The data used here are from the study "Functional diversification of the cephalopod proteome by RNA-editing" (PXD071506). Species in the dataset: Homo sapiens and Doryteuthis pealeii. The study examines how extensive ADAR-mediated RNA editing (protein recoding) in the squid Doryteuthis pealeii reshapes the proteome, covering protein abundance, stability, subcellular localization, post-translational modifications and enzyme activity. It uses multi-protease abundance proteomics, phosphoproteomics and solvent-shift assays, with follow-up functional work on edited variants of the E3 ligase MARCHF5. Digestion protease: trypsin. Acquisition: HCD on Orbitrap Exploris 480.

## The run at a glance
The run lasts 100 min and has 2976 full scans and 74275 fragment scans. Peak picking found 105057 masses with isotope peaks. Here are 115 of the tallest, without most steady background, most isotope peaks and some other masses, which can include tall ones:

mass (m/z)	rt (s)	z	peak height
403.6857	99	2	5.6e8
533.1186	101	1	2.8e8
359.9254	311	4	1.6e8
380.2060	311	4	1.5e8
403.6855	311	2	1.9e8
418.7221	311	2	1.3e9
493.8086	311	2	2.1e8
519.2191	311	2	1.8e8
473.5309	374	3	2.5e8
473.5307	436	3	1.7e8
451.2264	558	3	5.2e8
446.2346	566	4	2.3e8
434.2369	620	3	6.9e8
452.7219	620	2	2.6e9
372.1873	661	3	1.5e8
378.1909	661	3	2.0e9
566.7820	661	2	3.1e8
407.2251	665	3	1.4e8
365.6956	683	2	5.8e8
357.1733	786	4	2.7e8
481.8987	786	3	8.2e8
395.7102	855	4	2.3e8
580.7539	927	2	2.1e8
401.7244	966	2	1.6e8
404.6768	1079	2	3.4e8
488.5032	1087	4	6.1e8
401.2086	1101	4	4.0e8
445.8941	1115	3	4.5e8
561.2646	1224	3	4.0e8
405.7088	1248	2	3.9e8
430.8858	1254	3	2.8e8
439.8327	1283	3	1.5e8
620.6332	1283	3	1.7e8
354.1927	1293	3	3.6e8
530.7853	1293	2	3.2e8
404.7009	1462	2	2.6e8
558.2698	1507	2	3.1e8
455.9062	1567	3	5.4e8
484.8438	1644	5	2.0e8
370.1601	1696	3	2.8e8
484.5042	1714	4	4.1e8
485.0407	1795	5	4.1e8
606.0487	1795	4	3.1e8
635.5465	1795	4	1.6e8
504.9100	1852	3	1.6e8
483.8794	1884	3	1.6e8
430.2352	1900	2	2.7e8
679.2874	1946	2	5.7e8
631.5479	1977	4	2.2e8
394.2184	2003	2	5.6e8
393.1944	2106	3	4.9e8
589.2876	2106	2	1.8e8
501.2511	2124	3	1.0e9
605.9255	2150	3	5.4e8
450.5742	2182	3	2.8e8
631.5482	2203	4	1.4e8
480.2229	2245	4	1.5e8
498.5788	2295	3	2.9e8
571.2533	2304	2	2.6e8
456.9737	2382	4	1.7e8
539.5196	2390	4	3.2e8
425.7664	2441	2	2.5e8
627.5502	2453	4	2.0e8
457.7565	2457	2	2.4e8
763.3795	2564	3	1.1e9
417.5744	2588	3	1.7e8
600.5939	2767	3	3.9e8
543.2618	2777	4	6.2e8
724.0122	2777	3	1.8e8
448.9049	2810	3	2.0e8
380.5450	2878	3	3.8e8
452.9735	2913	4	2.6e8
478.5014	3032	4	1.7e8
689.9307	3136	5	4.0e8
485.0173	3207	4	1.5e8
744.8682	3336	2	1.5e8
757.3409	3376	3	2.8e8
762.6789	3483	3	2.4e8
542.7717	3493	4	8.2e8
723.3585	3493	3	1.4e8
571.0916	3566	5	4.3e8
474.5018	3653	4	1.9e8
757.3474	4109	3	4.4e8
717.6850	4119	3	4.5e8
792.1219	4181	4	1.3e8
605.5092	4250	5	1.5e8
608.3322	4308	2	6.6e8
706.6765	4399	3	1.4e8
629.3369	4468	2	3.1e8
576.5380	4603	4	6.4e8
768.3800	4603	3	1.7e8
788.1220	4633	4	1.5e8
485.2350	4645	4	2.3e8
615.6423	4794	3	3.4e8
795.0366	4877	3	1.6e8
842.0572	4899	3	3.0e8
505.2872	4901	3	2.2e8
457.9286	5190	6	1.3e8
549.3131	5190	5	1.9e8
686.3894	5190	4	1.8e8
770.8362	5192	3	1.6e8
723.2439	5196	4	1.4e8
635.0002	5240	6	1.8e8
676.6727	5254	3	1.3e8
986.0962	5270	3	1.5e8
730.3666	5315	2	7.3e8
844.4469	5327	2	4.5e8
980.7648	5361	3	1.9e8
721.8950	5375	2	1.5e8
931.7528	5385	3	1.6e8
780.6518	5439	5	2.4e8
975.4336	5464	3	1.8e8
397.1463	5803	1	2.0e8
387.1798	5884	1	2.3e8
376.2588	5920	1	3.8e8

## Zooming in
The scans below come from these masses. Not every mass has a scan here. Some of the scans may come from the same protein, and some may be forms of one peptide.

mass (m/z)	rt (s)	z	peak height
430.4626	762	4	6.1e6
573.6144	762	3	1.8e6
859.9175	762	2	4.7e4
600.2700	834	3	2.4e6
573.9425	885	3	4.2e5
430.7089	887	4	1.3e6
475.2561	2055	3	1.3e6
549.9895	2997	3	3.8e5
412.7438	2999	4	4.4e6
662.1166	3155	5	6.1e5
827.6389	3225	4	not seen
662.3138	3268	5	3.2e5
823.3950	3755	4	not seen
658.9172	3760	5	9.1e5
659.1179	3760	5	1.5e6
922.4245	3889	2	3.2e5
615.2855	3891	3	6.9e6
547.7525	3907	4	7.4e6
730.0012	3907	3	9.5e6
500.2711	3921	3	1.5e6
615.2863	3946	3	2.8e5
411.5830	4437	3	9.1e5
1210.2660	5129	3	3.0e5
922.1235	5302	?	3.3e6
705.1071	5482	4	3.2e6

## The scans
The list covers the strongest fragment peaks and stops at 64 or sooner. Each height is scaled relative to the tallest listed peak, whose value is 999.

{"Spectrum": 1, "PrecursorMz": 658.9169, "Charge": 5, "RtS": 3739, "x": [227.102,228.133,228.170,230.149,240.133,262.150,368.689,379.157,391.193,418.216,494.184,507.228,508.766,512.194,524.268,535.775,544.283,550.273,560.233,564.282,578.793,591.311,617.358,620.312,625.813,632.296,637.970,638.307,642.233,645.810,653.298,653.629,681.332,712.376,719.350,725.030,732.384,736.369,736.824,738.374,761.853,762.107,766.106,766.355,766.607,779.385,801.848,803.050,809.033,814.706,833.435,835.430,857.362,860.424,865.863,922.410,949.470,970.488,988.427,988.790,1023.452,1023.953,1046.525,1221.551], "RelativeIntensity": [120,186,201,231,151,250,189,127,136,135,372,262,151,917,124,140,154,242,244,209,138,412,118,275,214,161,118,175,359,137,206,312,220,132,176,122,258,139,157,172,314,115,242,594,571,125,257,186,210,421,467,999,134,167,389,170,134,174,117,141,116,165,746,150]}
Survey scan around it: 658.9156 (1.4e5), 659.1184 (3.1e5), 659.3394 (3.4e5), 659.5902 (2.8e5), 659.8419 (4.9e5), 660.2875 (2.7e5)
Best candidate: KTPGSGAHLPNGKAMLEEEEDEHTDETLVR - 0.90
From: Anion exchange protein (Q8I8G6, Doryteuthis pealeii)
Peaks accounted for: 833.435 (y7), 814.706 (y21 3+), 865.863 (y14 2+), 507.228 (PGSGAH internal), 732.384 (y6), 550.273 (y9 2+), 230.149 (b2), 368.689 (b8 2+), 719.350 (b8-NH3), 970.488 (y8), 922.410 (y15 2+), 1023.953 (y17 2+ iso1), 736.824 (y12 2+), 1221.551 (y21 2+), 988.790 (y27 3+), 736.369 (b8), 857.362 (y14-NH3 2+), 617.358 (y5), 1023.452 (y17 2+)

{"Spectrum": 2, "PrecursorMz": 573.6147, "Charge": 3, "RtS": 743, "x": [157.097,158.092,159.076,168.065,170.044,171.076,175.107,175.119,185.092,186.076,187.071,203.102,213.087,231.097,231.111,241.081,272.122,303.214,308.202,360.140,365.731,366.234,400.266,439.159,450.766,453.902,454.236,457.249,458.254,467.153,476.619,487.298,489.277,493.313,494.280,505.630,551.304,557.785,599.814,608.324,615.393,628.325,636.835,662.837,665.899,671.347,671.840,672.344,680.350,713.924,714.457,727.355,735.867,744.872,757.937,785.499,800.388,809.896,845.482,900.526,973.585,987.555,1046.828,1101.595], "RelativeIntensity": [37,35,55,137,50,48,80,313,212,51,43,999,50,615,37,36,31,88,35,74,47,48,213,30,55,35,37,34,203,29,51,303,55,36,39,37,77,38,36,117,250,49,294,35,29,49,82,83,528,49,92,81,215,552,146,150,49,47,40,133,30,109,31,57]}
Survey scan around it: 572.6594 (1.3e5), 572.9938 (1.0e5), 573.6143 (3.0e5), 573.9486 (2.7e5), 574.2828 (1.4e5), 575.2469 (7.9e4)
Best candidate: TEESGNNSDAVKSPKR - 0.99
From: Anion exchange protein (Q8I8G6, Doryteuthis pealeii)
Peaks accounted for: 203.102 (a2), 231.097 (b2), 744.872 (y14 2+), 680.350 (y13 2+), 175.119 (y1), 487.298 (y4), 636.835 (y12 2+), 615.393 (y5), 735.867 (y14-H2O 2+), 400.266 (y3), 185.092 (SP internal), 785.499 (y7), 900.526 (y8), 608.324 (y11 2+), 987.555 (y9), 714.457 (y6), 303.214 (y2), 672.344 (y13-NH3 2+ iso1), 671.840 (y13-NH3 2+), 551.304 (y10 2+), 360.140 (b3), 1101.595 (y10), 159.076 (DA-CO internal), 450.766 (y8 2+), 213.087 (b2-H2O), 671.347 (y13-H2O 2+), 800.388 (y15-H2O 2+), 628.325 (y12-NH3 2+), 187.071 (DA internal), 494.280 (y9 2+), 454.236 (y13 3+ iso1), 157.097 (SP-CO internal), 599.814 (y11-NH3 2+), 308.202 (y5 2+), 158.092 (y1-NH3), 453.902 (y13 3+)

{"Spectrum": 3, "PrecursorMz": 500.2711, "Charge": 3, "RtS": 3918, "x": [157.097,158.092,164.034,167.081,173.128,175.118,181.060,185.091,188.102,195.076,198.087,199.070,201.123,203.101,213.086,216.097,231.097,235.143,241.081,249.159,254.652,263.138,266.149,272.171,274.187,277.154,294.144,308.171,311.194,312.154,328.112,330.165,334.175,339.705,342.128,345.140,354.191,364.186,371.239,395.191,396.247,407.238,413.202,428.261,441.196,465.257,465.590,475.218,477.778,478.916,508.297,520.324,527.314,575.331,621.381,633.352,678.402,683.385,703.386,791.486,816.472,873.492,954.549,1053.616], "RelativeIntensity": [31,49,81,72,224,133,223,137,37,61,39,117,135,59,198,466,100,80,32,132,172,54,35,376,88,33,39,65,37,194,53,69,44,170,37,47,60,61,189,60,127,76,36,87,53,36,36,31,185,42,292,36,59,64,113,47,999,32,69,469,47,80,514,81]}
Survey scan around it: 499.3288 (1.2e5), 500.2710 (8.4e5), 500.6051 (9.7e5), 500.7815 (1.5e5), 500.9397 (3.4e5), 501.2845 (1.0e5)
Best candidate: SQETVYIGLHVPR - 0.99
From: Anion exchange protein (Q8I8G6, Doryteuthis pealeii)
Peaks accounted for: 678.402 (y6), 954.549 (y8), 791.486 (y7), 216.097 (b2), 272.171 (y2), 508.297 (y4), 173.128 (TV-CO internal), 213.086 (ET-H2O internal), 312.154 (ETV-H2O internal), 371.239 (y3), 477.778 (y8 2+), 254.652 (y4 2+), 339.705 (y6 2+), 201.123 (TV internal), 175.118 (y1), 249.159 (YI-CO internal), 396.247 (y7 2+), 199.070 (b2-NH3), 621.381 (y5), 231.097 (ET internal), 1053.616 (y9), 235.143 (VY-CO internal), 407.238 (GLHV internal), 330.165 (ETV internal), 308.171 (GLH internal), 364.186 (TVY internal), 527.314 (y9 2+), 203.101 (ET-CO internal), 263.138 (VY internal), 328.112 (b3-NH3), 158.092 (y1-NH3), 633.352 (y11-H2O 2+), 345.140 (b3), 334.175 (YIG internal), 198.087 (b2-H2O), 188.102 (a2), 311.194 (y5 2+), 277.154 (YI internal)

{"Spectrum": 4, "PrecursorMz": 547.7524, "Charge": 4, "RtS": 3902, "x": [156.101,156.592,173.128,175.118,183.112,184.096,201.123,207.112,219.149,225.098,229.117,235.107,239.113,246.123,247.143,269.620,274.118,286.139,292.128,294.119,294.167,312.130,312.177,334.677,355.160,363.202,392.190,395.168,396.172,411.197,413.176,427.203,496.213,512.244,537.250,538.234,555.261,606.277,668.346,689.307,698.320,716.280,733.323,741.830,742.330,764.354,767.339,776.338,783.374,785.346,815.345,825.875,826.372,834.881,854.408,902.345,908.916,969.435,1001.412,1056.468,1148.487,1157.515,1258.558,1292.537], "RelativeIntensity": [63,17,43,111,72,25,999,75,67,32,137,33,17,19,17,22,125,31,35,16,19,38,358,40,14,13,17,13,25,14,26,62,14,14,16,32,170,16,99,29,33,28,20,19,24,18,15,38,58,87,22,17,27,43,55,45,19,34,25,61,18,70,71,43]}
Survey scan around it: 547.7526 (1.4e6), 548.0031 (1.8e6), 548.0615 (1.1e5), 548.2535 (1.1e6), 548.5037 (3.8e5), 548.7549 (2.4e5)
Best candidate: DLGSFVSSHTTSDADIQDHR - 0.99
From: Anion exchange protein (Q8I8G6, Doryteuthis pealeii)
Peaks accounted for: 201.123 (a2), 312.177 (y2), 555.261 (y4), 229.117 (b2), 274.118 (GSF-H2O internal), 175.118 (y1), 668.346 (y5), 785.346 (y14 2+), 207.112 (SF-CO internal), 1258.558 (y11), 1157.515 (y10), 219.149 (FV-CO internal), 427.203 (y3), 1056.468 (y9), 783.374 (y6), 854.408 (y7), 834.881 (y15 2+), 334.677 (y5 2+), 776.338 (y14-H2O 2+), 312.130 (SSH internal), 292.128 (GSF internal), 969.435 (y8), 698.320 (y12 2+), 235.107 (SF internal), 538.234 (y4-NH3), 225.098 (SH internal), 286.139 (b3), 689.307 (y12-H2O 2+), 826.372 (y15-NH3 2+), 413.176 (SSHT internal), 742.330 (y13 2+ iso1), 269.620 (y4-NH3 2+), 733.323 (y13-NH3 2+), 294.167 (y2-H2O), 741.830 (y13 2+), 247.143 (FV internal), 239.113 (HT internal), 156.592 (y2 2+), 392.190 (y6 2+), 825.875 (y15-H2O 2+), 537.250 (y4-H2O), 294.119 (SSH-H2O internal), 355.160 (b4-H2O), 411.197 (VSSH internal)

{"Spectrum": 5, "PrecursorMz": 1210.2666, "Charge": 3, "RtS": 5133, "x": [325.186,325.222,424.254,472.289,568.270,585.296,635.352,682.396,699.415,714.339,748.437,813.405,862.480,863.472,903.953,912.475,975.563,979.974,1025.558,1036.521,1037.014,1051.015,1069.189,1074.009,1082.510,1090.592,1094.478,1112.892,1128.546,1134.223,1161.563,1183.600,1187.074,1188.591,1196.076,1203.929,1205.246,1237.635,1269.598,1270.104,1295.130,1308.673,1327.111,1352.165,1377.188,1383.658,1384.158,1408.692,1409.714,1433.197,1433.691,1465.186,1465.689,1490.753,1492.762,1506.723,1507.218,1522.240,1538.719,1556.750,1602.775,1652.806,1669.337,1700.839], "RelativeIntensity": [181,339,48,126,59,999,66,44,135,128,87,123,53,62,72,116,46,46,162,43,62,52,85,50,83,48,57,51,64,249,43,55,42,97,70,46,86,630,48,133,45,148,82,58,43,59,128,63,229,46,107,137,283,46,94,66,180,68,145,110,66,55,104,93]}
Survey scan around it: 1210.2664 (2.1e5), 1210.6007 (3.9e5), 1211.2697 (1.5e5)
Best candidate: NLPVKFYIDESEEKEHLM[+15.9949]TAPDIVVEPPSER with an M+1 precursor - 0.99
From: Anion exchange protein (Q8I8G6, Doryteuthis pealeii)
Peaks accounted for: 585.296 (y5), 1237.635 (y11), 325.222 (PVK internal), 1465.689 (y25 2+ iso1), 1134.223 (y29 3+), 1409.714 (y13), 325.186 (b3), 1507.218 (y26-CH4SO 2+ iso1), 1025.558 (y9), 1308.673 (y12), 1538.719 (y26 2+), 1465.186 (y25 2+), 699.415 (b6), 1270.104 (y22 2+ iso1), 714.339 (y6), 1384.158 (y24 2+ iso1), 472.289 (PVKF internal), 813.405 (y7), 912.475 (y8), 1556.750 (y14), 1188.591 (parent-CH4SO 3+), 1492.762 (y14-CH4SO), 1700.839 (y29 2+), 748.437 (PVKFYI internal), 1327.111 (y23 2+), 903.953 (y16 2+), 1196.076 (b20 2+), 1522.240 (b26 2+), 635.352 (PVKFY internal), 1602.775 (y27 2+), 1506.723 (y26-CH4SO 2+), 1037.014 (b17 2+ iso1), 1383.658 (y24 2+), 568.270 (y5-NH3), 1652.806 (y15-NH3), 862.480 (b7), 424.254 (b4), 1269.598 (y22 2+), 1090.592 (b9), 1203.929 (parent-H2O 3+), 975.563 (b8), 979.974 (b16 2+), 682.396 (b6-NH3), 1036.521 (b17 2+), 1161.563 (y20 2+), 1187.074 (b20-H2O 2+)

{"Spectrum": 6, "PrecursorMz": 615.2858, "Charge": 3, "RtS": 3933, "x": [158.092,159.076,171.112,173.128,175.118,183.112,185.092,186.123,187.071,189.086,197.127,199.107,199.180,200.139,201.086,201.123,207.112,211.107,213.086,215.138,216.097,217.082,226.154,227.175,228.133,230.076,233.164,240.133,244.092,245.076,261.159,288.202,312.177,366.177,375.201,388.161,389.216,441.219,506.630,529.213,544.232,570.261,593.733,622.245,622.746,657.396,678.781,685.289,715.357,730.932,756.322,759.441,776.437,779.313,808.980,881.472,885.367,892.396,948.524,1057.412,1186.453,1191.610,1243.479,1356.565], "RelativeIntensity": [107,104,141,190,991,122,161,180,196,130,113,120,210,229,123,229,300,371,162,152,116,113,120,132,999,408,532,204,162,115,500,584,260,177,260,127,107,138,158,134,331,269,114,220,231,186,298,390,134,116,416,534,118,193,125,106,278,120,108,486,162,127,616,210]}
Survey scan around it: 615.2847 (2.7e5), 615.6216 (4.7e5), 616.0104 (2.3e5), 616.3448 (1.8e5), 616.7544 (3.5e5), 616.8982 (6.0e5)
Best candidate: VQFLLGEGDEADEEHR - 0.99
From: Anion exchange protein (Q8I8G6, Doryteuthis pealeii)
Peaks accounted for: 228.133 (b2), 175.118 (y1), 1243.479 (y11), 233.164 (FL-CO internal), 261.159 (FL internal), 1057.412 (y9), 756.322 (y6), 685.289 (y5), 211.107 (b2-NH3), 678.781 (y12 2+), 885.367 (y7), 570.261 (y4), 312.177 (y2), 375.201 (b3), 622.746 (y11 2+ iso1), 200.139 (a2), 622.245 (y11 2+), 199.180 (LL-CO internal), 1356.565 (y12), 187.071 (GE internal), 244.092 (GEG internal), 1186.453 (y10), 171.112 (LG internal), 441.219 (y3), 529.213 (y9 2+), 227.175 (LL internal), 201.086 (EA internal), 245.076 (DE internal), 593.733 (y10 2+), 217.082 (DE-CO internal), 389.216 (QFL internal), 158.092 (y1-NH3), 159.076 (GE-CO internal)

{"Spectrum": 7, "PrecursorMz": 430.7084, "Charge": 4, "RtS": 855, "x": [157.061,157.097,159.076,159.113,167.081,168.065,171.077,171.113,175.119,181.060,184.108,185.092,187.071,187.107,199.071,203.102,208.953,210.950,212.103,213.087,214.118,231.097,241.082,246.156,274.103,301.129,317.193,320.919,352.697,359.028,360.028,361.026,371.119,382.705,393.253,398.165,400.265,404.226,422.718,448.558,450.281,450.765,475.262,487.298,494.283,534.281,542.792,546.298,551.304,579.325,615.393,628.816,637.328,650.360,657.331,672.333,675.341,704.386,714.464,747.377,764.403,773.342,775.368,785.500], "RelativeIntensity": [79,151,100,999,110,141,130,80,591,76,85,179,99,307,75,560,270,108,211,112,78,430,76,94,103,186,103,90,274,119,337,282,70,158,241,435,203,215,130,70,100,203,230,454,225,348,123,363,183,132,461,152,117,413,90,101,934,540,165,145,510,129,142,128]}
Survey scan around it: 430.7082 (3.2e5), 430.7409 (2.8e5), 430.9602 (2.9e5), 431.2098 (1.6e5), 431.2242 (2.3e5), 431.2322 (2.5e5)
Against scan 2, this peptide measures about 0.98 Da heavier. The peaks in common include scan 2's y3, y4, y5, y6, y7, y8 2+, y9 2+ and y10 2+. Shifted by that mass, divided by the ion's charge: that scan's y12 2+ to 637.328.
Best candidate: TEESGN[+0.9840]NSDAVKSPKR - 0.90; alternatively TEESGNN[+0.9840]SDAVKSPKR - 0.05
Localization is not certain.
From: Anion exchange protein (Q8I8G6, Doryteuthis pealeii)
Peaks accounted for (first sequence): 175.119 (y1), 203.102 (a2), 615.393 (y5), 487.298 (y4), 231.097 (b2), 393.253 (y7 2+), 494.283 (y9 2+), 400.265 (y3), 450.765 (y8 2+), 551.304 (y10 2+), 714.464 (y6), 628.816 (y12-NH3 2+), 785.500 (y7), 542.792 (y10-NH3 2+), 637.328 (y12 2+), 213.087 (b2-H2O), 274.103 (ESG internal), 672.333 (y13-NH3 2+)

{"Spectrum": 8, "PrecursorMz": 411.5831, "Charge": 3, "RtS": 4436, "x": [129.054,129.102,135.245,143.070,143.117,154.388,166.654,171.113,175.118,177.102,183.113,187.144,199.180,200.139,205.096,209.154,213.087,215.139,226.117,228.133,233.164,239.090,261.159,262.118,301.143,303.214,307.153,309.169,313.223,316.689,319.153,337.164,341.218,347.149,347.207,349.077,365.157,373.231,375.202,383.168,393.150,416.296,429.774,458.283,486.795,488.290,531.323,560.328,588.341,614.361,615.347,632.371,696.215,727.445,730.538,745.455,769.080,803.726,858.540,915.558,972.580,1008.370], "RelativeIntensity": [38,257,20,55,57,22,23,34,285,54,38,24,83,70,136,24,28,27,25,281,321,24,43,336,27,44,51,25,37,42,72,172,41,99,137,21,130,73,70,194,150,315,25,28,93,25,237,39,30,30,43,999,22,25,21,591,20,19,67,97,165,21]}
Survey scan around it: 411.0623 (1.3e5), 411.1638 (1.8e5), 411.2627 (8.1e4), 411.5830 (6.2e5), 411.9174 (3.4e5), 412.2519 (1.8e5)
Best candidate: IFGGLITDIKR - 0.99
From: Anion exchange protein (Q8I8G6, Doryteuthis pealeii)
Peaks accounted for: 632.371 (y5), 745.455 (y6), 262.118 (FGG internal), 233.164 (a2), 416.296 (y3), 175.118 (y1), 228.133 (GGL internal), 531.323 (y4), 972.580 (y9), 347.207 (a4), 205.096 (FG internal), 915.558 (y8), 486.795 (y9 2+), 373.231 (y6 2+), 375.202 (b4), 200.139 (y3-NH3 2+), 858.540 (y7), 143.117 (GL-CO internal), 177.102 (FG-CO internal), 303.214 (y2), 261.159 (b2), 615.347 (y5-NH3), 316.689 (y5 2+), 341.218 (GGLI internal), 560.328 (y10 2+), 171.113 (GL internal), 614.361 (y5-H2O), 458.283 (y8 2+), 215.139 (IT internal), 727.445 (y6-H2O), 429.774 (y7 2+), 488.290 (b5), 187.144 (IT-CO internal)

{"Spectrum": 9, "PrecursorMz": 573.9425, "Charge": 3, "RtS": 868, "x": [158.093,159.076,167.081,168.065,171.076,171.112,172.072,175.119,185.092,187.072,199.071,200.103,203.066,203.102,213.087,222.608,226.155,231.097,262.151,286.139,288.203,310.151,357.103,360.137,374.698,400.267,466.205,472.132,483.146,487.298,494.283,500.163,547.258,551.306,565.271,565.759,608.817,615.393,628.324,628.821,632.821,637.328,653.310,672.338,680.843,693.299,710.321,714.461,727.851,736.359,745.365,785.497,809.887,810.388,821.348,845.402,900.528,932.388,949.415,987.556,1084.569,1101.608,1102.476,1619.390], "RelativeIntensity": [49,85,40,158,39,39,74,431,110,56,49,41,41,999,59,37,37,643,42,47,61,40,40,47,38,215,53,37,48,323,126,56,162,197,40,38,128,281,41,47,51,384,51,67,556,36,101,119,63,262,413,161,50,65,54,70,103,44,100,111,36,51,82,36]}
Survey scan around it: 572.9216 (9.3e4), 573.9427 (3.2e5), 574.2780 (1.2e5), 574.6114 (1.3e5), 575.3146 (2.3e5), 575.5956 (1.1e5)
Same neutral mass as scan 7, at another charge and at about the same time. Shared peaks include scan 7's y3, y4, y5, y6, y7, y9 2+, y10 2+ and y12 2+.
Best candidate: TEESGN[+0.9840]NSDAVKSPKR - 0.99
From: Anion exchange protein (Q8I8G6, Doryteuthis pealeii)
Peaks accounted for: 203.102 (a2), 231.097 (b2), 680.843 (y13 2+), 175.119 (y1), 745.365 (y14 2+), 637.328 (y12 2+), 487.298 (y4), 615.393 (y5), 736.359 (y14-H2O 2+), 400.267 (y3), 551.306 (y10 2+), 785.497 (y7), 608.817 (y11 2+), 494.283 (y9 2+), 714.461 (y6), 987.556 (y9), 185.092 (SP internal), 900.528 (y8), 159.076 (DA-CO internal), 810.388 (y15 2+ iso1), 213.087 (b2-H2O), 187.072 (DA internal), 1101.608 (y10), 809.887 (y15 2+), 158.093 (y1-NH3), 360.137 (b3), 286.139 (DAV internal), 628.821 (y12-H2O 2+ iso1), 628.324 (y12-H2O 2+), 203.066 (SD internal), 167.081 (SP-H2O internal), 171.112 (AV internal), 226.155 (PK internal), 1084.569 (y10-NH3)

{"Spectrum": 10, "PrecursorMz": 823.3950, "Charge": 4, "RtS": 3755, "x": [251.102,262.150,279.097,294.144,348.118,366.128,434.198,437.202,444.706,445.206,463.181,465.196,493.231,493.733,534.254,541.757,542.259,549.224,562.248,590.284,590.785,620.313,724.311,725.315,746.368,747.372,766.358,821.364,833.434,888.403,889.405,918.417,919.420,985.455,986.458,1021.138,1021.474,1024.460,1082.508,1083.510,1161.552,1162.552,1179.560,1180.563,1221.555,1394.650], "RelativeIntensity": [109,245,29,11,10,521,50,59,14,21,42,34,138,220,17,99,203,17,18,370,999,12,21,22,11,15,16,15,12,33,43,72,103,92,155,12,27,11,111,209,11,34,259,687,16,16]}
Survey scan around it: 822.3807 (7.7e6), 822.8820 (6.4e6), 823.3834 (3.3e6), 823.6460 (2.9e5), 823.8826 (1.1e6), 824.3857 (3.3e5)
Best candidate: none found

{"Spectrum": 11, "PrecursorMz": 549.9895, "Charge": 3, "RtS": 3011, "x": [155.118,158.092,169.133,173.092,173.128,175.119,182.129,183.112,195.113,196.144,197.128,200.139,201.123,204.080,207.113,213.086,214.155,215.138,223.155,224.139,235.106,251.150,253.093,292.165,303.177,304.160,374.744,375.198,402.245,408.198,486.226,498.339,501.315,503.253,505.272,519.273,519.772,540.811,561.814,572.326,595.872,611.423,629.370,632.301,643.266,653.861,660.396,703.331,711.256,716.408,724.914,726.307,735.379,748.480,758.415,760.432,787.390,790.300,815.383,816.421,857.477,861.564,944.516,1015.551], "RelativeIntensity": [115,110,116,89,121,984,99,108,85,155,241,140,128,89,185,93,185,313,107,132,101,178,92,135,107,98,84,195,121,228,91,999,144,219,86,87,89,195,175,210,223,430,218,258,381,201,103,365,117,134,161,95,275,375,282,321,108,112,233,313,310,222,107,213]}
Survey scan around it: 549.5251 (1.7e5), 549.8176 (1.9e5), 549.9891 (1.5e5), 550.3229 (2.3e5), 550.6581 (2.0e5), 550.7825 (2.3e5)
Best candidate: KAEEGGSKLHLPIIR - 0.99
From: Anion exchange protein (Q8I8G6, Doryteuthis pealeii)
Peaks accounted for: 498.339 (y4), 175.119 (y1), 611.423 (y5), 748.480 (y6), 760.432 (y14 2+), 595.872 (y11 2+), 861.564 (y7), 724.914 (y13 2+), 200.139 (b2), 158.092 (y1-NH3), 183.112 (b2-NH3), 787.390 (b8), 660.396 (y12 2+), 182.129 (b2-H2O), 519.772 (b10 2+ iso1), 519.273 (b10 2+), 374.744 (y6 2+)

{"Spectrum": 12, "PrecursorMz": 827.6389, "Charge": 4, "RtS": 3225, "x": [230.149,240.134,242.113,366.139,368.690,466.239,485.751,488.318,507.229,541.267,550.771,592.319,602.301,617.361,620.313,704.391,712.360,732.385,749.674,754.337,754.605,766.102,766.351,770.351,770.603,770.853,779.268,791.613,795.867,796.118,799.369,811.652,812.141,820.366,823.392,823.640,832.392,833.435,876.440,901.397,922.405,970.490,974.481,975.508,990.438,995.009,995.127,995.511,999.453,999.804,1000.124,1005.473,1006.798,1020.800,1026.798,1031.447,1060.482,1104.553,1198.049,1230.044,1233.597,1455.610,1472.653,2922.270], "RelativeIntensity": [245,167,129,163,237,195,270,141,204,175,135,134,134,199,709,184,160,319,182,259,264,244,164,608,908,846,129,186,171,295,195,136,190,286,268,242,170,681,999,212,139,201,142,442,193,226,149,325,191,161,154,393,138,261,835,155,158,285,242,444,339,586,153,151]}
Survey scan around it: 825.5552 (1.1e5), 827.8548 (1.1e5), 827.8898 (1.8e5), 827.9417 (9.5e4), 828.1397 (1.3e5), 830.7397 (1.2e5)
Relative to scan 1, the neutral mass is about 16.98 Da heavier. The peaks in common include that scan's b2, b8 2+, y5, y6, y7, y8 and y15 2+. Moved by the same mass, divided by the ion's charge: that scan's y21 2+ to 1230.044, y21 3+ to 820.366.
Best candidate: KTPGSGAHLPN[+0.9840]GKAM[+15.9949]LEEEEDEHTDETLVR - 0.85
From: Anion exchange protein (Q8I8G6, Doryteuthis pealeii)
Peaks accounted for: 770.603 (y28 4+ iso1), 770.853 (y28 4+ iso2), 1026.798 (y28 3+), 833.435 (y7), 770.351 (y28 4+), 1455.610 (y12-NH3), 1230.044 (y21 2+), 732.385 (y6), 820.366 (y21 3+), 485.751 (y8 2+), 230.149 (b2), 1198.049 (y21-CH4SO 2+), 368.690 (b8 2+), 507.229 (PGSGAH internal), 970.490 (y8), 617.361 (y5), 999.453 (y17-CH4SO 2+), 749.674 (y19 3+), 541.267 (y9-H2O 2+), 1060.482 (y29 3+), 1031.447 (y17 2+), 1472.653 (y12), 488.318 (y4), 922.405 (y15 2+), 550.771 (b12-H2O 2+), 242.113 (PGS internal)

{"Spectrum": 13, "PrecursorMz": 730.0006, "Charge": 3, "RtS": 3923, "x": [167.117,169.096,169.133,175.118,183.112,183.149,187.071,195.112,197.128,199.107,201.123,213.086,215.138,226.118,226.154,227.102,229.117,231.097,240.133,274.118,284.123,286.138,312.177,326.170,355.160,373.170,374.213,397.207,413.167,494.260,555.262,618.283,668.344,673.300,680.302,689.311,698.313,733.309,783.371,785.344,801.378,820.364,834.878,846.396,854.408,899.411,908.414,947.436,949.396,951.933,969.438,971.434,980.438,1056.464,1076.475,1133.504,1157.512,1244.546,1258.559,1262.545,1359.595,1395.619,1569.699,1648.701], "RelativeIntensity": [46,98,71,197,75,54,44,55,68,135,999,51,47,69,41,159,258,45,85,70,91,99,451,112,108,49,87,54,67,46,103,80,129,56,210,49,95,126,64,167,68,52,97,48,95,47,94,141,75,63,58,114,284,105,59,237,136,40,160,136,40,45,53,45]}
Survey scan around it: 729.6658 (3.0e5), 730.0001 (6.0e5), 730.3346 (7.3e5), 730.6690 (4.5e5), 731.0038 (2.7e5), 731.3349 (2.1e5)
Same neutral mass as scan 4, in a different charge state and at about the same time. Shared peaks include scan 4's y7, y8, y9, y10, y11, y12 2+, y14 2+ and y15 2+.
Best candidate: DLGSFVSSHTTSDADIQDHR - 0.99
From: Anion exchange protein (Q8I8G6, Doryteuthis pealeii)
Peaks accounted for: 201.123 (a2), 312.177 (y2), 980.438 (y18 2+), 229.117 (b2), 175.118 (y1), 785.344 (y14 2+), 1258.559 (y11), 1157.512 (y10), 668.344 (y5), 733.309 (y13-NH3 2+), 971.434 (y18-H2O 2+), 355.160 (b4-H2O), 1056.464 (y9), 555.262 (y4), 286.138 (b3), 834.878 (y15 2+), 698.313 (y12 2+), 854.408 (y7), 908.414 (y16 2+), 783.371 (y6), 951.933 (y17 2+), 969.438 (y8), 689.311 (y12-H2O 2+), 373.170 (b4), 899.411 (y16-H2O 2+), 1395.619 (y12), 187.071 (DA internal)

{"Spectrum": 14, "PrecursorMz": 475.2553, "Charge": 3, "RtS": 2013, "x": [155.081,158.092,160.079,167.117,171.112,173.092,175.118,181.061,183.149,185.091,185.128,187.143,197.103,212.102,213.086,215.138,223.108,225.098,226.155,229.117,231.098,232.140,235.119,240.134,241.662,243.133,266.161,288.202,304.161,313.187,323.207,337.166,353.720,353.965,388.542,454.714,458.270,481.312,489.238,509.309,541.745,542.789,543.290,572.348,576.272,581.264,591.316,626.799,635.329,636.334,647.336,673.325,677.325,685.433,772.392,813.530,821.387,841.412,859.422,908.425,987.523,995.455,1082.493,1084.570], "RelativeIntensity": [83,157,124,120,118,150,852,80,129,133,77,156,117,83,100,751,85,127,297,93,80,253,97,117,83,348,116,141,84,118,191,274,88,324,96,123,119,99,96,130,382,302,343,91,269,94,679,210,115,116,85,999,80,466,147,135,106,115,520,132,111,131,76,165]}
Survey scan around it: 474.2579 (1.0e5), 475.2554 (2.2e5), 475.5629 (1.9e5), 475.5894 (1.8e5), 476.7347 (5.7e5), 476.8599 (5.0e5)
Best candidate: IEPPKSVPSQEGR - 0.99
From: Anion exchange protein (Q8I8G6, Doryteuthis pealeii)
Peaks accounted for: 673.325 (y6), 175.118 (y1), 215.138 (a2), 591.316 (y11 2+), 859.422 (y8), 243.133 (b2), 543.290 (y10 2+ iso1), 542.789 (y10 2+), 226.155 (PK internal), 337.166 (y6 2+), 576.272 (y5), 232.140 (y2), 323.207 (PPK internal), 1084.570 (y10), 158.092 (y1-NH3), 772.392 (y7), 185.091 (PS internal), 509.309 (PPKSV internal), 313.187 (PKS internal), 841.412 (y8-H2O), 987.523 (y9), 489.238 (y4)

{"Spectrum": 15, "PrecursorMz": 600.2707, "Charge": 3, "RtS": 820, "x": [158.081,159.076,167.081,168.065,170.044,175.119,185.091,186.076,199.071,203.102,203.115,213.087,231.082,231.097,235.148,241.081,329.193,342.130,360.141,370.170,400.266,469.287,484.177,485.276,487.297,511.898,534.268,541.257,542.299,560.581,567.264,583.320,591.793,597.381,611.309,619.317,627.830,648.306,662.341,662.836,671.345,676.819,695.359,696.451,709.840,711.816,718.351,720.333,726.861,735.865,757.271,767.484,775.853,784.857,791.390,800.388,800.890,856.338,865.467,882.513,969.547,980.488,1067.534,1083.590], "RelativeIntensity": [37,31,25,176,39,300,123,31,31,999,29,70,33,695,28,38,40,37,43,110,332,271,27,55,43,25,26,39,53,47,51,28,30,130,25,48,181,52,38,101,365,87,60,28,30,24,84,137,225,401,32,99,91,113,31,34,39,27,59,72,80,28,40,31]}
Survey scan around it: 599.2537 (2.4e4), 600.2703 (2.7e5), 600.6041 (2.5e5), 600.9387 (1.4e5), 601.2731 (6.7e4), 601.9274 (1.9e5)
Compared with scan 2, the neutral mass is about 79.97 Da heavier. The peaks in common include that scan's b2, b3, y1 and y3. Shifted by that mass: that scan's y4 to 567.264, y5 to 695.359, y7 to 865.467, y8 to 980.488, y9 to 1067.534.
Best candidate: TEESGNNSDAVKS[+79.9663]PKR - 0.99
From: Anion exchange protein (Q8I8G6, Doryteuthis pealeii)
Peaks accounted for: 203.102 (a2), 231.097 (b2), 735.865 (y14-H3PO4 2+), 671.345 (y13-H3PO4 2+), 400.266 (y3), 175.119 (y1), 469.287 (y4-H3PO4), 627.830 (y12-H3PO4 2+), 720.333 (y13 2+), 597.381 (y5-H3PO4), 784.857 (y14 2+), 767.484 (y7-H3PO4), 775.853 (y14-H2O 2+), 676.819 (y12 2+), 969.547 (y9-H3PO4), 882.513 (y8-H3PO4), 213.087 (b2-H2O), 695.359 (y5), 865.467 (y7), 485.276 (y9-H3PO4 2+), 542.299 (y10-H3PO4 2+), 648.306 (y11 2+), 567.264 (y4), 360.141 (b3), 1067.534 (y9), 800.890 (y15-H3PO4 2+ iso1), 342.130 (b3-H2O), 800.388 (y15-H3PO4 2+), 1083.590 (y10-H3PO4), 696.451 (y6-H3PO4), 980.488 (y8), 235.148 (y4-H3PO4 2+), 534.268 (y9 2+), 711.816 (y13-NH3 2+)

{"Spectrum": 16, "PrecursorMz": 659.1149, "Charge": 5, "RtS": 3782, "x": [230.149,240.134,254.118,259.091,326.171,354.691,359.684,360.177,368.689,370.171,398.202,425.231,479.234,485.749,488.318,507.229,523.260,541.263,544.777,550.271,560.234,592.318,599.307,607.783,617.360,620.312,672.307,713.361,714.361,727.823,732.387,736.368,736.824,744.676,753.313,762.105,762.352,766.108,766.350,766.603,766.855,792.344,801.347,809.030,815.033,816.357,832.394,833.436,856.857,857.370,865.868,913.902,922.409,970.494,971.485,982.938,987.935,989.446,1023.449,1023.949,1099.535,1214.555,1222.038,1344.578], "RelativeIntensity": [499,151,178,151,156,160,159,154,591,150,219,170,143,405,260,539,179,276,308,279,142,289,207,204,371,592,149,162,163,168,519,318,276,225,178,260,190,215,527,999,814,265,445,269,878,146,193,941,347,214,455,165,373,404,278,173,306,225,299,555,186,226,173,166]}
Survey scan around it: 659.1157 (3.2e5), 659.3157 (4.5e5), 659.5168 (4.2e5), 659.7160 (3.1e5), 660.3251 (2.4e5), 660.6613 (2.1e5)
Compared with scan 1, this peptide measures about 0.99 Da heavier. Recurring here: scan 1's y6, y7, y8, y9 2+, y12 2+, y14 2+, y15 2+ and y17 2+. Moved by the same mass, divided by the ion's charge: that scan's y21 2+ to 1222.038, y21 3+ to 815.033.
Best candidate: KTPGSGAHLPN[+0.9840]GKAMLEEEEDEHTDETLVR - 0.90
From: Anion exchange protein (Q8I8G6, Doryteuthis pealeii)
Peaks accounted for: 833.436 (y7), 815.033 (y21 3+), 368.689 (b8 2+), 1023.949 (y17 2+ iso1), 507.229 (PGSGAH internal), 732.387 (y6), 230.149 (b2), 865.868 (y14 2+), 801.347 (y13 2+), 485.749 (y8 2+), 970.494 (y8), 922.409 (y15 2+), 617.360 (y5), 856.857 (y14-H2O 2+), 736.368 (b8), 987.935 (y16 2+), 1023.449 (y17 2+), 550.271 (y9 2+), 541.263 (y9-H2O 2+), 736.824 (y12 2+), 792.344 (y13-H2O 2+), 488.318 (y4), 1214.555 (y10), 398.202 (PN[+0.9840]GK internal), 599.307 (b7), 607.783 (y10 2+), 1099.535 (y9), 1222.038 (y21 2+), 425.231 (b9 2+), 727.823 (y12-H2O 2+), 913.902 (y15-NH3 2+), 359.684 (b8-H2O 2+), 326.171 (LPN[+0.9840] internal), 360.177 (b8-NH3 2+), 259.091 (EE internal), 370.171 (PGSGA internal), 672.307 (y11 2+)

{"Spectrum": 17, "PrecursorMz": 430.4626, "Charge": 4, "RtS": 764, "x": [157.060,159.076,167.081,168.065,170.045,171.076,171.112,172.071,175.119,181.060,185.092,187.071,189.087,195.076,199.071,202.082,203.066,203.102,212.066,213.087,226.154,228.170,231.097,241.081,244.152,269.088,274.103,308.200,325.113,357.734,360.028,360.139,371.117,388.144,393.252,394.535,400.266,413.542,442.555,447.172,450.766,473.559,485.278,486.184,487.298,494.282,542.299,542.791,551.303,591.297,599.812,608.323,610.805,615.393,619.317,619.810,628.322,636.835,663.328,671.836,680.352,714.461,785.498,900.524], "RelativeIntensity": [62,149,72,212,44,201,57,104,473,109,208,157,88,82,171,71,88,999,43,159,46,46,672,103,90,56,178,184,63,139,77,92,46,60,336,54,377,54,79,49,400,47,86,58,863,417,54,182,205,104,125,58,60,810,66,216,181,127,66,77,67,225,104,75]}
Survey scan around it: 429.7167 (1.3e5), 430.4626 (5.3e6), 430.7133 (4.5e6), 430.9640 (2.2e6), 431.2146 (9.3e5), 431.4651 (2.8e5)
The same neutral mass as scan 2, at another charge and at about the same time. Recurring here: that scan's y7, y8, y8 2+, y9 2+, y10 2+, y11 2+, y12 2+ and y13 2+.
Best candidate: TEESGNNSDAVKSPKR - 0.99
From: Anion exchange protein (Q8I8G6, Doryteuthis pealeii)
Peaks accounted for: 203.102 (a2), 487.298 (y4), 615.393 (y5), 231.097 (b2), 175.119 (y1), 494.282 (y9 2+), 450.766 (y8 2+), 400.266 (y3), 393.252 (y7 2+), 714.461 (y6), 185.092 (SP internal), 551.303 (y10 2+), 308.200 (y5 2+), 542.791 (y10-NH3 2+), 628.322 (y12-NH3 2+), 274.103 (ESG internal), 213.087 (b2-H2O), 187.071 (DA internal), 159.076 (DA-CO internal), 357.734 (y6 2+), 636.835 (y12 2+), 599.812 (y11-NH3 2+), 785.498 (y7), 172.071 (GN internal), 360.139 (b3), 244.152 (y4 2+), 203.066 (SD internal), 485.278 (y9-H2O 2+), 671.836 (y13-NH3 2+), 900.524 (y8), 167.081 (SP-H2O internal), 202.082 (NS internal), 680.352 (y13 2+), 388.144 (ESGN internal), 608.323 (y11 2+), 486.184 (b5-H2O), 171.112 (AV internal), 542.299 (y10-H2O 2+), 447.172 (b4), 226.154 (PK internal), 228.170 (VK internal)

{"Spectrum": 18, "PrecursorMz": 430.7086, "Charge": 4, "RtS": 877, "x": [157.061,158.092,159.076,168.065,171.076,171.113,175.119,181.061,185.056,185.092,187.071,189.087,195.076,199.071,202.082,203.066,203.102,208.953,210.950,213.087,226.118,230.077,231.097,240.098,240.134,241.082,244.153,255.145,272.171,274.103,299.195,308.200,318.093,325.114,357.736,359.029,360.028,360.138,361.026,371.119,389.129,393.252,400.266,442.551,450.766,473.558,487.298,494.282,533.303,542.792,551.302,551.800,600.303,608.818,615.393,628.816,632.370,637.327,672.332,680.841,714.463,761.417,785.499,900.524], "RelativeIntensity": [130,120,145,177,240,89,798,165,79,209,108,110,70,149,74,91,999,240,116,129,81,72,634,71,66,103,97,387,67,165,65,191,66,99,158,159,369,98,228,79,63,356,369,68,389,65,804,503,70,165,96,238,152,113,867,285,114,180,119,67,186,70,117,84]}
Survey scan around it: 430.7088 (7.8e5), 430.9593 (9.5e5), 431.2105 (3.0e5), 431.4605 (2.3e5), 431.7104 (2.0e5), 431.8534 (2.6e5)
The same neutral mass as scan 9, at another charge and at about the same time. A modification may sit on another residue here, which would move the fragments between the two sites. Shared peaks include scan 9's y5, y6, y7, y8, y9 2+, y11 2+, y12 2+ and y13 2+.
Best candidate: TEESGNN[+0.9840]SDAVKSPKR - 0.55; alternatively TEESGN[+0.9840]NSDAVKSPKR - 0.45
Localization is not certain.
From: Anion exchange protein (Q8I8G6, Doryteuthis pealeii)
Peaks accounted for (first sequence): 203.102 (a2), 615.393 (y5), 487.298 (y4), 175.119 (y1), 231.097 (b2), 494.282 (y9 2+), 450.766 (y8 2+), 400.266 (y3), 393.252 (y7 2+), 628.816 (y12-NH3 2+), 551.800 (y10 2+), 185.092 (SP internal), 308.200 (y5 2+), 714.463 (y6), 637.327 (y12 2+), 274.103 (ESG internal), 542.792 (y10-H2O 2+), 357.736 (y6 2+), 600.303 (y11-NH3 2+), 159.076 (DA-CO internal), 213.087 (b2-H2O), 158.092 (y1-NH3), 672.332 (y13-NH3 2+), 785.499 (y7), 608.818 (y11 2+), 187.071 (DA internal), 360.138 (b3), 244.153 (y4 2+), 203.066 (N[+0.9840]S internal), 171.113 (AV internal), 900.524 (y8), 185.056 (N[+0.9840]S-H2O internal), 202.082 (NN[+0.9840]-CO internal), 230.077 (NN[+0.9840] internal), 680.841 (y13 2+), 318.093 (N[+0.9840]SD internal), 299.195 (y5-H2O 2+), 389.129 (N[+0.9840]SDA internal)

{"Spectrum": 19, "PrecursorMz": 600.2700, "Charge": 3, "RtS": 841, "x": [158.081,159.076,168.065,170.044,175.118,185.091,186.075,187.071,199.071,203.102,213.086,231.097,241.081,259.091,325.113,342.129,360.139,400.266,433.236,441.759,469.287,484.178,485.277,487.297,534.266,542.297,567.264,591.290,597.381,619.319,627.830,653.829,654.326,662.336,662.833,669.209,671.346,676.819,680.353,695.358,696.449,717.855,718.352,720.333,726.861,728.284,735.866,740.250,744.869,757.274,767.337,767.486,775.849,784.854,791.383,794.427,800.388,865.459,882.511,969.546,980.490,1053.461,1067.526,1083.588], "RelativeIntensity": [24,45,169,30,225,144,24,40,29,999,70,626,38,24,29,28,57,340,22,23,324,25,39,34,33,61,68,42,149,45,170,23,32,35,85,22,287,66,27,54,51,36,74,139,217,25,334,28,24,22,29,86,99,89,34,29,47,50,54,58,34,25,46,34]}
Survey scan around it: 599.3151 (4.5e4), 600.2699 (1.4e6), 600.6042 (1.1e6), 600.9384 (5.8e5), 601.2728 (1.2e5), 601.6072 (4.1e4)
Same precursor as scan 15 and at about the same time. The peaks in common include that scan's y5, y7, y8, y9, y9 2+, y12 2+, y13 2+ and y14 2+.
Best candidate: TEESGNNSDAVKS[+79.9663]PKR - 0.99
From: Anion exchange protein (Q8I8G6, Doryteuthis pealeii)
Peaks accounted for: 203.102 (a2), 231.097 (b2), 400.266 (y3), 735.866 (y14-H3PO4 2+), 469.287 (y4-H3PO4), 671.346 (y13-H3PO4 2+), 175.118 (y1), 627.830 (y12-H3PO4 2+), 597.381 (y5-H3PO4), 720.333 (y13 2+), 775.849 (y14-H2O 2+), 784.854 (y14 2+), 767.486 (y7-H3PO4), 213.086 (b2-H2O), 567.264 (y4), 676.819 (y12 2+), 542.297 (y10-H3PO4 2+), 969.546 (y9-H3PO4), 360.139 (b3), 882.511 (y8-H3PO4), 695.358 (y5), 696.449 (y6-H3PO4), 865.459 (y7), 800.388 (y15-H3PO4 2+), 1067.526 (y9), 159.076 (DA-CO internal), 591.290 (y10 2+), 187.071 (DA internal), 485.277 (y9-H3PO4 2+), 241.081 (EE-H2O internal), 1083.588 (y10-H3PO4), 980.490 (y8), 534.266 (y9 2+), 794.427 (y6), 342.129 (b3-H2O), 259.091 (EE internal), 441.759 (y8-H3PO4 2+), 433.236 (y7 2+)

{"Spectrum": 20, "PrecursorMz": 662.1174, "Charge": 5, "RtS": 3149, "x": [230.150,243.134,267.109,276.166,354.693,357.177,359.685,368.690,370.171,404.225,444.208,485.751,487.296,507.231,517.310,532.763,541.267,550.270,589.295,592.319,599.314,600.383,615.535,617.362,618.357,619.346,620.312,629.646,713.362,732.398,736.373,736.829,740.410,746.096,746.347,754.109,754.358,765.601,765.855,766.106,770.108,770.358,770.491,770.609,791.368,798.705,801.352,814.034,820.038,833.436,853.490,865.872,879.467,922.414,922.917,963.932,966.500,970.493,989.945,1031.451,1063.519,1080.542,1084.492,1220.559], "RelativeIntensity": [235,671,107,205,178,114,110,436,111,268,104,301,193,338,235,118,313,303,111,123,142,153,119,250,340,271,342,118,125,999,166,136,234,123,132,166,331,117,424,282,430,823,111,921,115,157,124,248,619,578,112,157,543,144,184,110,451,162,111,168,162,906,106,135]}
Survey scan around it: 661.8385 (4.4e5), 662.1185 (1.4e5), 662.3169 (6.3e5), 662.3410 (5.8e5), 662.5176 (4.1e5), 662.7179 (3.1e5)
Against scan 12, the neutral mass is about 0.98 Da lighter. The peaks in common include that scan's b2, b8 2+, y5, y7, y8, y8 2+, y15 2+ and y17 2+. Shifted by that mass, divided by the ion's charge: scan 12's y21 3+ to 820.038.
Best candidate: KTPGSGAHLPNGKAM[+15.9949]LEEEEDEHTDETLVR - 0.90
From: Anion exchange protein (Q8I8G6, Doryteuthis pealeii)
Peaks accounted for: 820.038 (y21 3+), 833.436 (y7), 368.690 (b8 2+), 507.231 (PGSGAH internal), 541.267 (y9-H2O 2+), 550.270 (y9 2+), 485.751 (y8 2+), 617.362 (y5), 230.150 (b2), 922.917 (y15 2+ iso1), 1031.451 (y17 2+), 736.373 (b8), 970.493 (y8), 865.872 (y14 2+), 922.414 (y15 2+), 599.314 (b7), 736.829 (y12 2+), 1220.559 (y21-H2O 2+), 801.352 (y13 2+), 370.171 (PGSGA internal), 359.685 (b8-H2O 2+)

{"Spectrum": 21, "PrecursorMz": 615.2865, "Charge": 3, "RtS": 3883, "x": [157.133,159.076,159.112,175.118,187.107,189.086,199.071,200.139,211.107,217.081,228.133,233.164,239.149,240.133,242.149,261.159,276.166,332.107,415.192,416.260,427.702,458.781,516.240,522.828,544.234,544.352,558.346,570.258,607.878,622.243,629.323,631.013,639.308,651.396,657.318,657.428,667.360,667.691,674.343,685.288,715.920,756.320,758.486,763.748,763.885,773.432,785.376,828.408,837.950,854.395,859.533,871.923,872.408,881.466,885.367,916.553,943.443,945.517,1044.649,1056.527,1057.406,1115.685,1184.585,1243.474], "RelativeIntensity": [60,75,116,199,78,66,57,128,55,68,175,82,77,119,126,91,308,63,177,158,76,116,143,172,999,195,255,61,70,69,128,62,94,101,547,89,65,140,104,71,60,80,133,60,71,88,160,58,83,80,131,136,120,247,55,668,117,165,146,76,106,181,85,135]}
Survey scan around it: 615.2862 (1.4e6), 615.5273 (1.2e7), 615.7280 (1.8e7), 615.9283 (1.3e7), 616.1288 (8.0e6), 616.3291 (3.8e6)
Same precursor as scan 6. Shared peaks include scan 6's y1, y4, y5, y6, y7, y9, y11 and y11 2+.
Best candidate: VQFLLGEGDEADEEHR - 0.90
From: Anion exchange protein (Q8I8G6, Doryteuthis pealeii)
Peaks accounted for: 175.118 (y1), 228.133 (b2), 1243.474 (y11), 200.139 (a2), 1057.406 (y9), 756.320 (y6), 685.288 (y5), 622.243 (y11 2+), 570.258 (y4), 885.367 (y7), 211.107 (b2-NH3)

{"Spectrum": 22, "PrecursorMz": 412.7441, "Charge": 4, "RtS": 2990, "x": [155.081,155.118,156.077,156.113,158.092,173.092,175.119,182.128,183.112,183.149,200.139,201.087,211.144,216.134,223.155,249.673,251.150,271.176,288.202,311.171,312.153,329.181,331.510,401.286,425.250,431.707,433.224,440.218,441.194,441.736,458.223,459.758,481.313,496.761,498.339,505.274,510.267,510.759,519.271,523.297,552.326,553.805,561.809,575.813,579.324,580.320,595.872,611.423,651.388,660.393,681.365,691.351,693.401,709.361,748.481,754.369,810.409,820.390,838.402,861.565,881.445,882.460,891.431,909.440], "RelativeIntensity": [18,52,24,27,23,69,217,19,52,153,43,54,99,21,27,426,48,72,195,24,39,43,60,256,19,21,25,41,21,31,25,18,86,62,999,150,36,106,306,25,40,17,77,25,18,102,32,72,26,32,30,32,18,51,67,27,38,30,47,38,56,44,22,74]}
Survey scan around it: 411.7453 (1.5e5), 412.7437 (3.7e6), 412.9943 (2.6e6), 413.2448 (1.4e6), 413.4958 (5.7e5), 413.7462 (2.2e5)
The same neutral mass as scan 11, at another charge and at about the same time. Recurring here: scan 11's b10 2+, y1, y4, y5, y6, y7, y11 2+ and y12 2+.
Best candidate: KAEEGGSKLHLPIIR - 0.99
From: Anion exchange protein (Q8I8G6, Doryteuthis pealeii)
Peaks accounted for: 498.339 (y4), 249.673 (y4 2+), 519.271 (b10 2+), 401.286 (y3), 175.119 (y1), 288.202 (y2), 183.149 (LP-CO internal), 510.759 (b10-NH3 2+), 211.144 (LP internal), 481.313 (y4-NH3), 611.423 (y5), 271.176 (y2-NH3), 173.092 (AE-CO internal), 748.481 (y6), 201.087 (AE internal), 183.112 (b2-NH3), 251.150 (LH internal), 882.460 (b9-H2O), 200.139 (b2), 329.181 (b3), 312.153 (b3-NH3), 861.565 (y7), 510.267 (b10-H2O 2+), 595.872 (y11 2+), 660.393 (y12 2+), 441.736 (b9-H2O 2+), 223.155 (LH-CO internal), 651.388 (y12-H2O 2+), 575.813 (b11 2+), 458.223 (b4), 311.171 (b3-H2O), 158.092 (y1-NH3), 441.194 (b4-NH3), 216.134 (SK internal), 182.128 (b2-H2O)

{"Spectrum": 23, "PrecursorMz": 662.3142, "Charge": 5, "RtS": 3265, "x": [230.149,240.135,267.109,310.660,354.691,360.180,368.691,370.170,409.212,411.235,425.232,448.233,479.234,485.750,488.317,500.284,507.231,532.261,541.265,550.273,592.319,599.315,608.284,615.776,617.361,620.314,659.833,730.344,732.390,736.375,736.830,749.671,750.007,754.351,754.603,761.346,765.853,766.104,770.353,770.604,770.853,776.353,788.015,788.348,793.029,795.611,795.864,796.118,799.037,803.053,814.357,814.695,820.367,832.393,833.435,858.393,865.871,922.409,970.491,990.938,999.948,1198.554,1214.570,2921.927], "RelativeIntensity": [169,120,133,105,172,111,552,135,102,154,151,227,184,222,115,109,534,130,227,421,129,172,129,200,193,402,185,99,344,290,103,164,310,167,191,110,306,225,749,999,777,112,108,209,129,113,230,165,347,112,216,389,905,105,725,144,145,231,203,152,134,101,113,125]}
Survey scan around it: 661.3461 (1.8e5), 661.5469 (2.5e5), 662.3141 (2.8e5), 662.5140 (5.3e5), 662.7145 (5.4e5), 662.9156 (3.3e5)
The same neutral mass as scan 12, in a different charge state. Shared peaks include that scan's y5, y6, y7, y8, y8 2+, y15 2+, y19 3+ and y21 3+.
Best candidate: KTPGSGAHLPN[+0.9840]GKAM[+15.9949]LEEEEDEHTDETLVR - 0.80; alternatively KTPGSGAHLPNGKAM[+15.9949]LEEEEDEHTDETLVR with an M+1 precursor - 0.10
A deamidated peptide is hard to tell from a heavier isotope of the unmodified one.
From: Anion exchange protein (Q8I8G6, Doryteuthis pealeii)
Peaks accounted for (first sequence): 820.367 (y21 3+), 833.435 (y7), 368.691 (b8 2+), 507.231 (PGSGAH internal), 550.273 (y9 2+), 732.390 (y6), 750.007 (y19 3+ iso1), 736.375 (b8), 922.409 (y15 2+), 541.265 (y9-H2O 2+), 485.750 (y8 2+), 788.348 (y20 3+ iso1), 970.491 (y8), 617.361 (y5), 599.315 (b7), 230.149 (b2), 749.671 (y19 3+), 425.232 (b9 2+), 865.871 (y14 2+), 370.170 (PGSGA internal), 488.317 (y4), 1214.570 (y10), 360.180 (b8-NH3 2+), 788.015 (y20 3+), 736.830 (y12 2+)

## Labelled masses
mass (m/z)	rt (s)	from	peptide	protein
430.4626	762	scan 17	TEESGNNSDAVKSPKR	Anion exchange protein (Q8I8G6)
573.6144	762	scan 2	TEESGNNSDAVKSPKR	Anion exchange protein (Q8I8G6)
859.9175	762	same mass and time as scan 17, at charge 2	TEESGNNSDAVKSPKR	Anion exchange protein (Q8I8G6)
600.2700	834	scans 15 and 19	TEESGNNSDAVKS[+79.9663]PKR	Anion exchange protein (Q8I8G6)
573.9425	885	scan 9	TEESGN[+0.9840]NSDAVKSPKR	Anion exchange protein (Q8I8G6)
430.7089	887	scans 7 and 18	TEESGN[+0.9840]NSDAVKSPKR (site uncertain)	Anion exchange protein (Q8I8G6)
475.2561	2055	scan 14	IEPPKSVPSQEGR	Anion exchange protein (Q8I8G6)
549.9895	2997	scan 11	KAEEGGSKLHLPIIR	Anion exchange protein (Q8I8G6)
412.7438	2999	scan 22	KAEEGGSKLHLPIIR	Anion exchange protein (Q8I8G6)
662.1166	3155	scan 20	KTPGSGAHLPNGKAM[+15.9949]LEEEEDEHTDETLVR	Anion exchange protein (Q8I8G6)
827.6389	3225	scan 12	KTPGSGAHLPN[+0.9840]GKAM[+15.9949]LEEEEDEHTDETLVR	Anion exchange protein (Q8I8G6)
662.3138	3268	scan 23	KTPGSGAHLPN[+0.9840]GKAM[+15.9949]LEEEEDEHTDETLVR (uncertain)	Anion exchange protein (Q8I8G6)
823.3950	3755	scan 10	unknown	-
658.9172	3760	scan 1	KTPGSGAHLPNGKAMLEEEEDEHTDETLVR	Anion exchange protein (Q8I8G6)
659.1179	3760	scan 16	KTPGSGAHLPN[+0.9840]GKAMLEEEEDEHTDETLVR	Anion exchange protein (Q8I8G6)
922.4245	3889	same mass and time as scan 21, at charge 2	VQFLLGEGDEADEEHR	Anion exchange protein (Q8I8G6)
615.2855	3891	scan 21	VQFLLGEGDEADEEHR	Anion exchange protein (Q8I8G6)
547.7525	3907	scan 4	DLGSFVSSHTTSDADIQDHR	Anion exchange protein (Q8I8G6)
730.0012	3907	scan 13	DLGSFVSSHTTSDADIQDHR	Anion exchange protein (Q8I8G6)
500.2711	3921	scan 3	SQETVYIGLHVPR	Anion exchange protein (Q8I8G6)
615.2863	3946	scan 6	VQFLLGEGDEADEEHR	Anion exchange protein (Q8I8G6)
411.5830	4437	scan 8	IFGGLITDIKR	Anion exchange protein (Q8I8G6)
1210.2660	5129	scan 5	NLPVKFYIDESEEKEHLM[+15.9949]TAPDIVVEPPSER with an M+1 precursor	Anion exchange protein (Q8I8G6)
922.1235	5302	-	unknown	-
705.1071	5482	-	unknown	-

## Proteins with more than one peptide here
- Scans 1, 2, 3, 4, 5, 6, 7, 8, 9, 11, 12, 13, 14, 15, 16, 17, 18, 19, 20, 21, 22 and 23: 9 peptides of Anion exchange protein (Q8I8G6, Doryteuthis pealeii). These scans cover residues 17-49, 93-108, 225-239, 431-473, 477-487, 1146-1161 and 1163-1193 of its 1198 residues.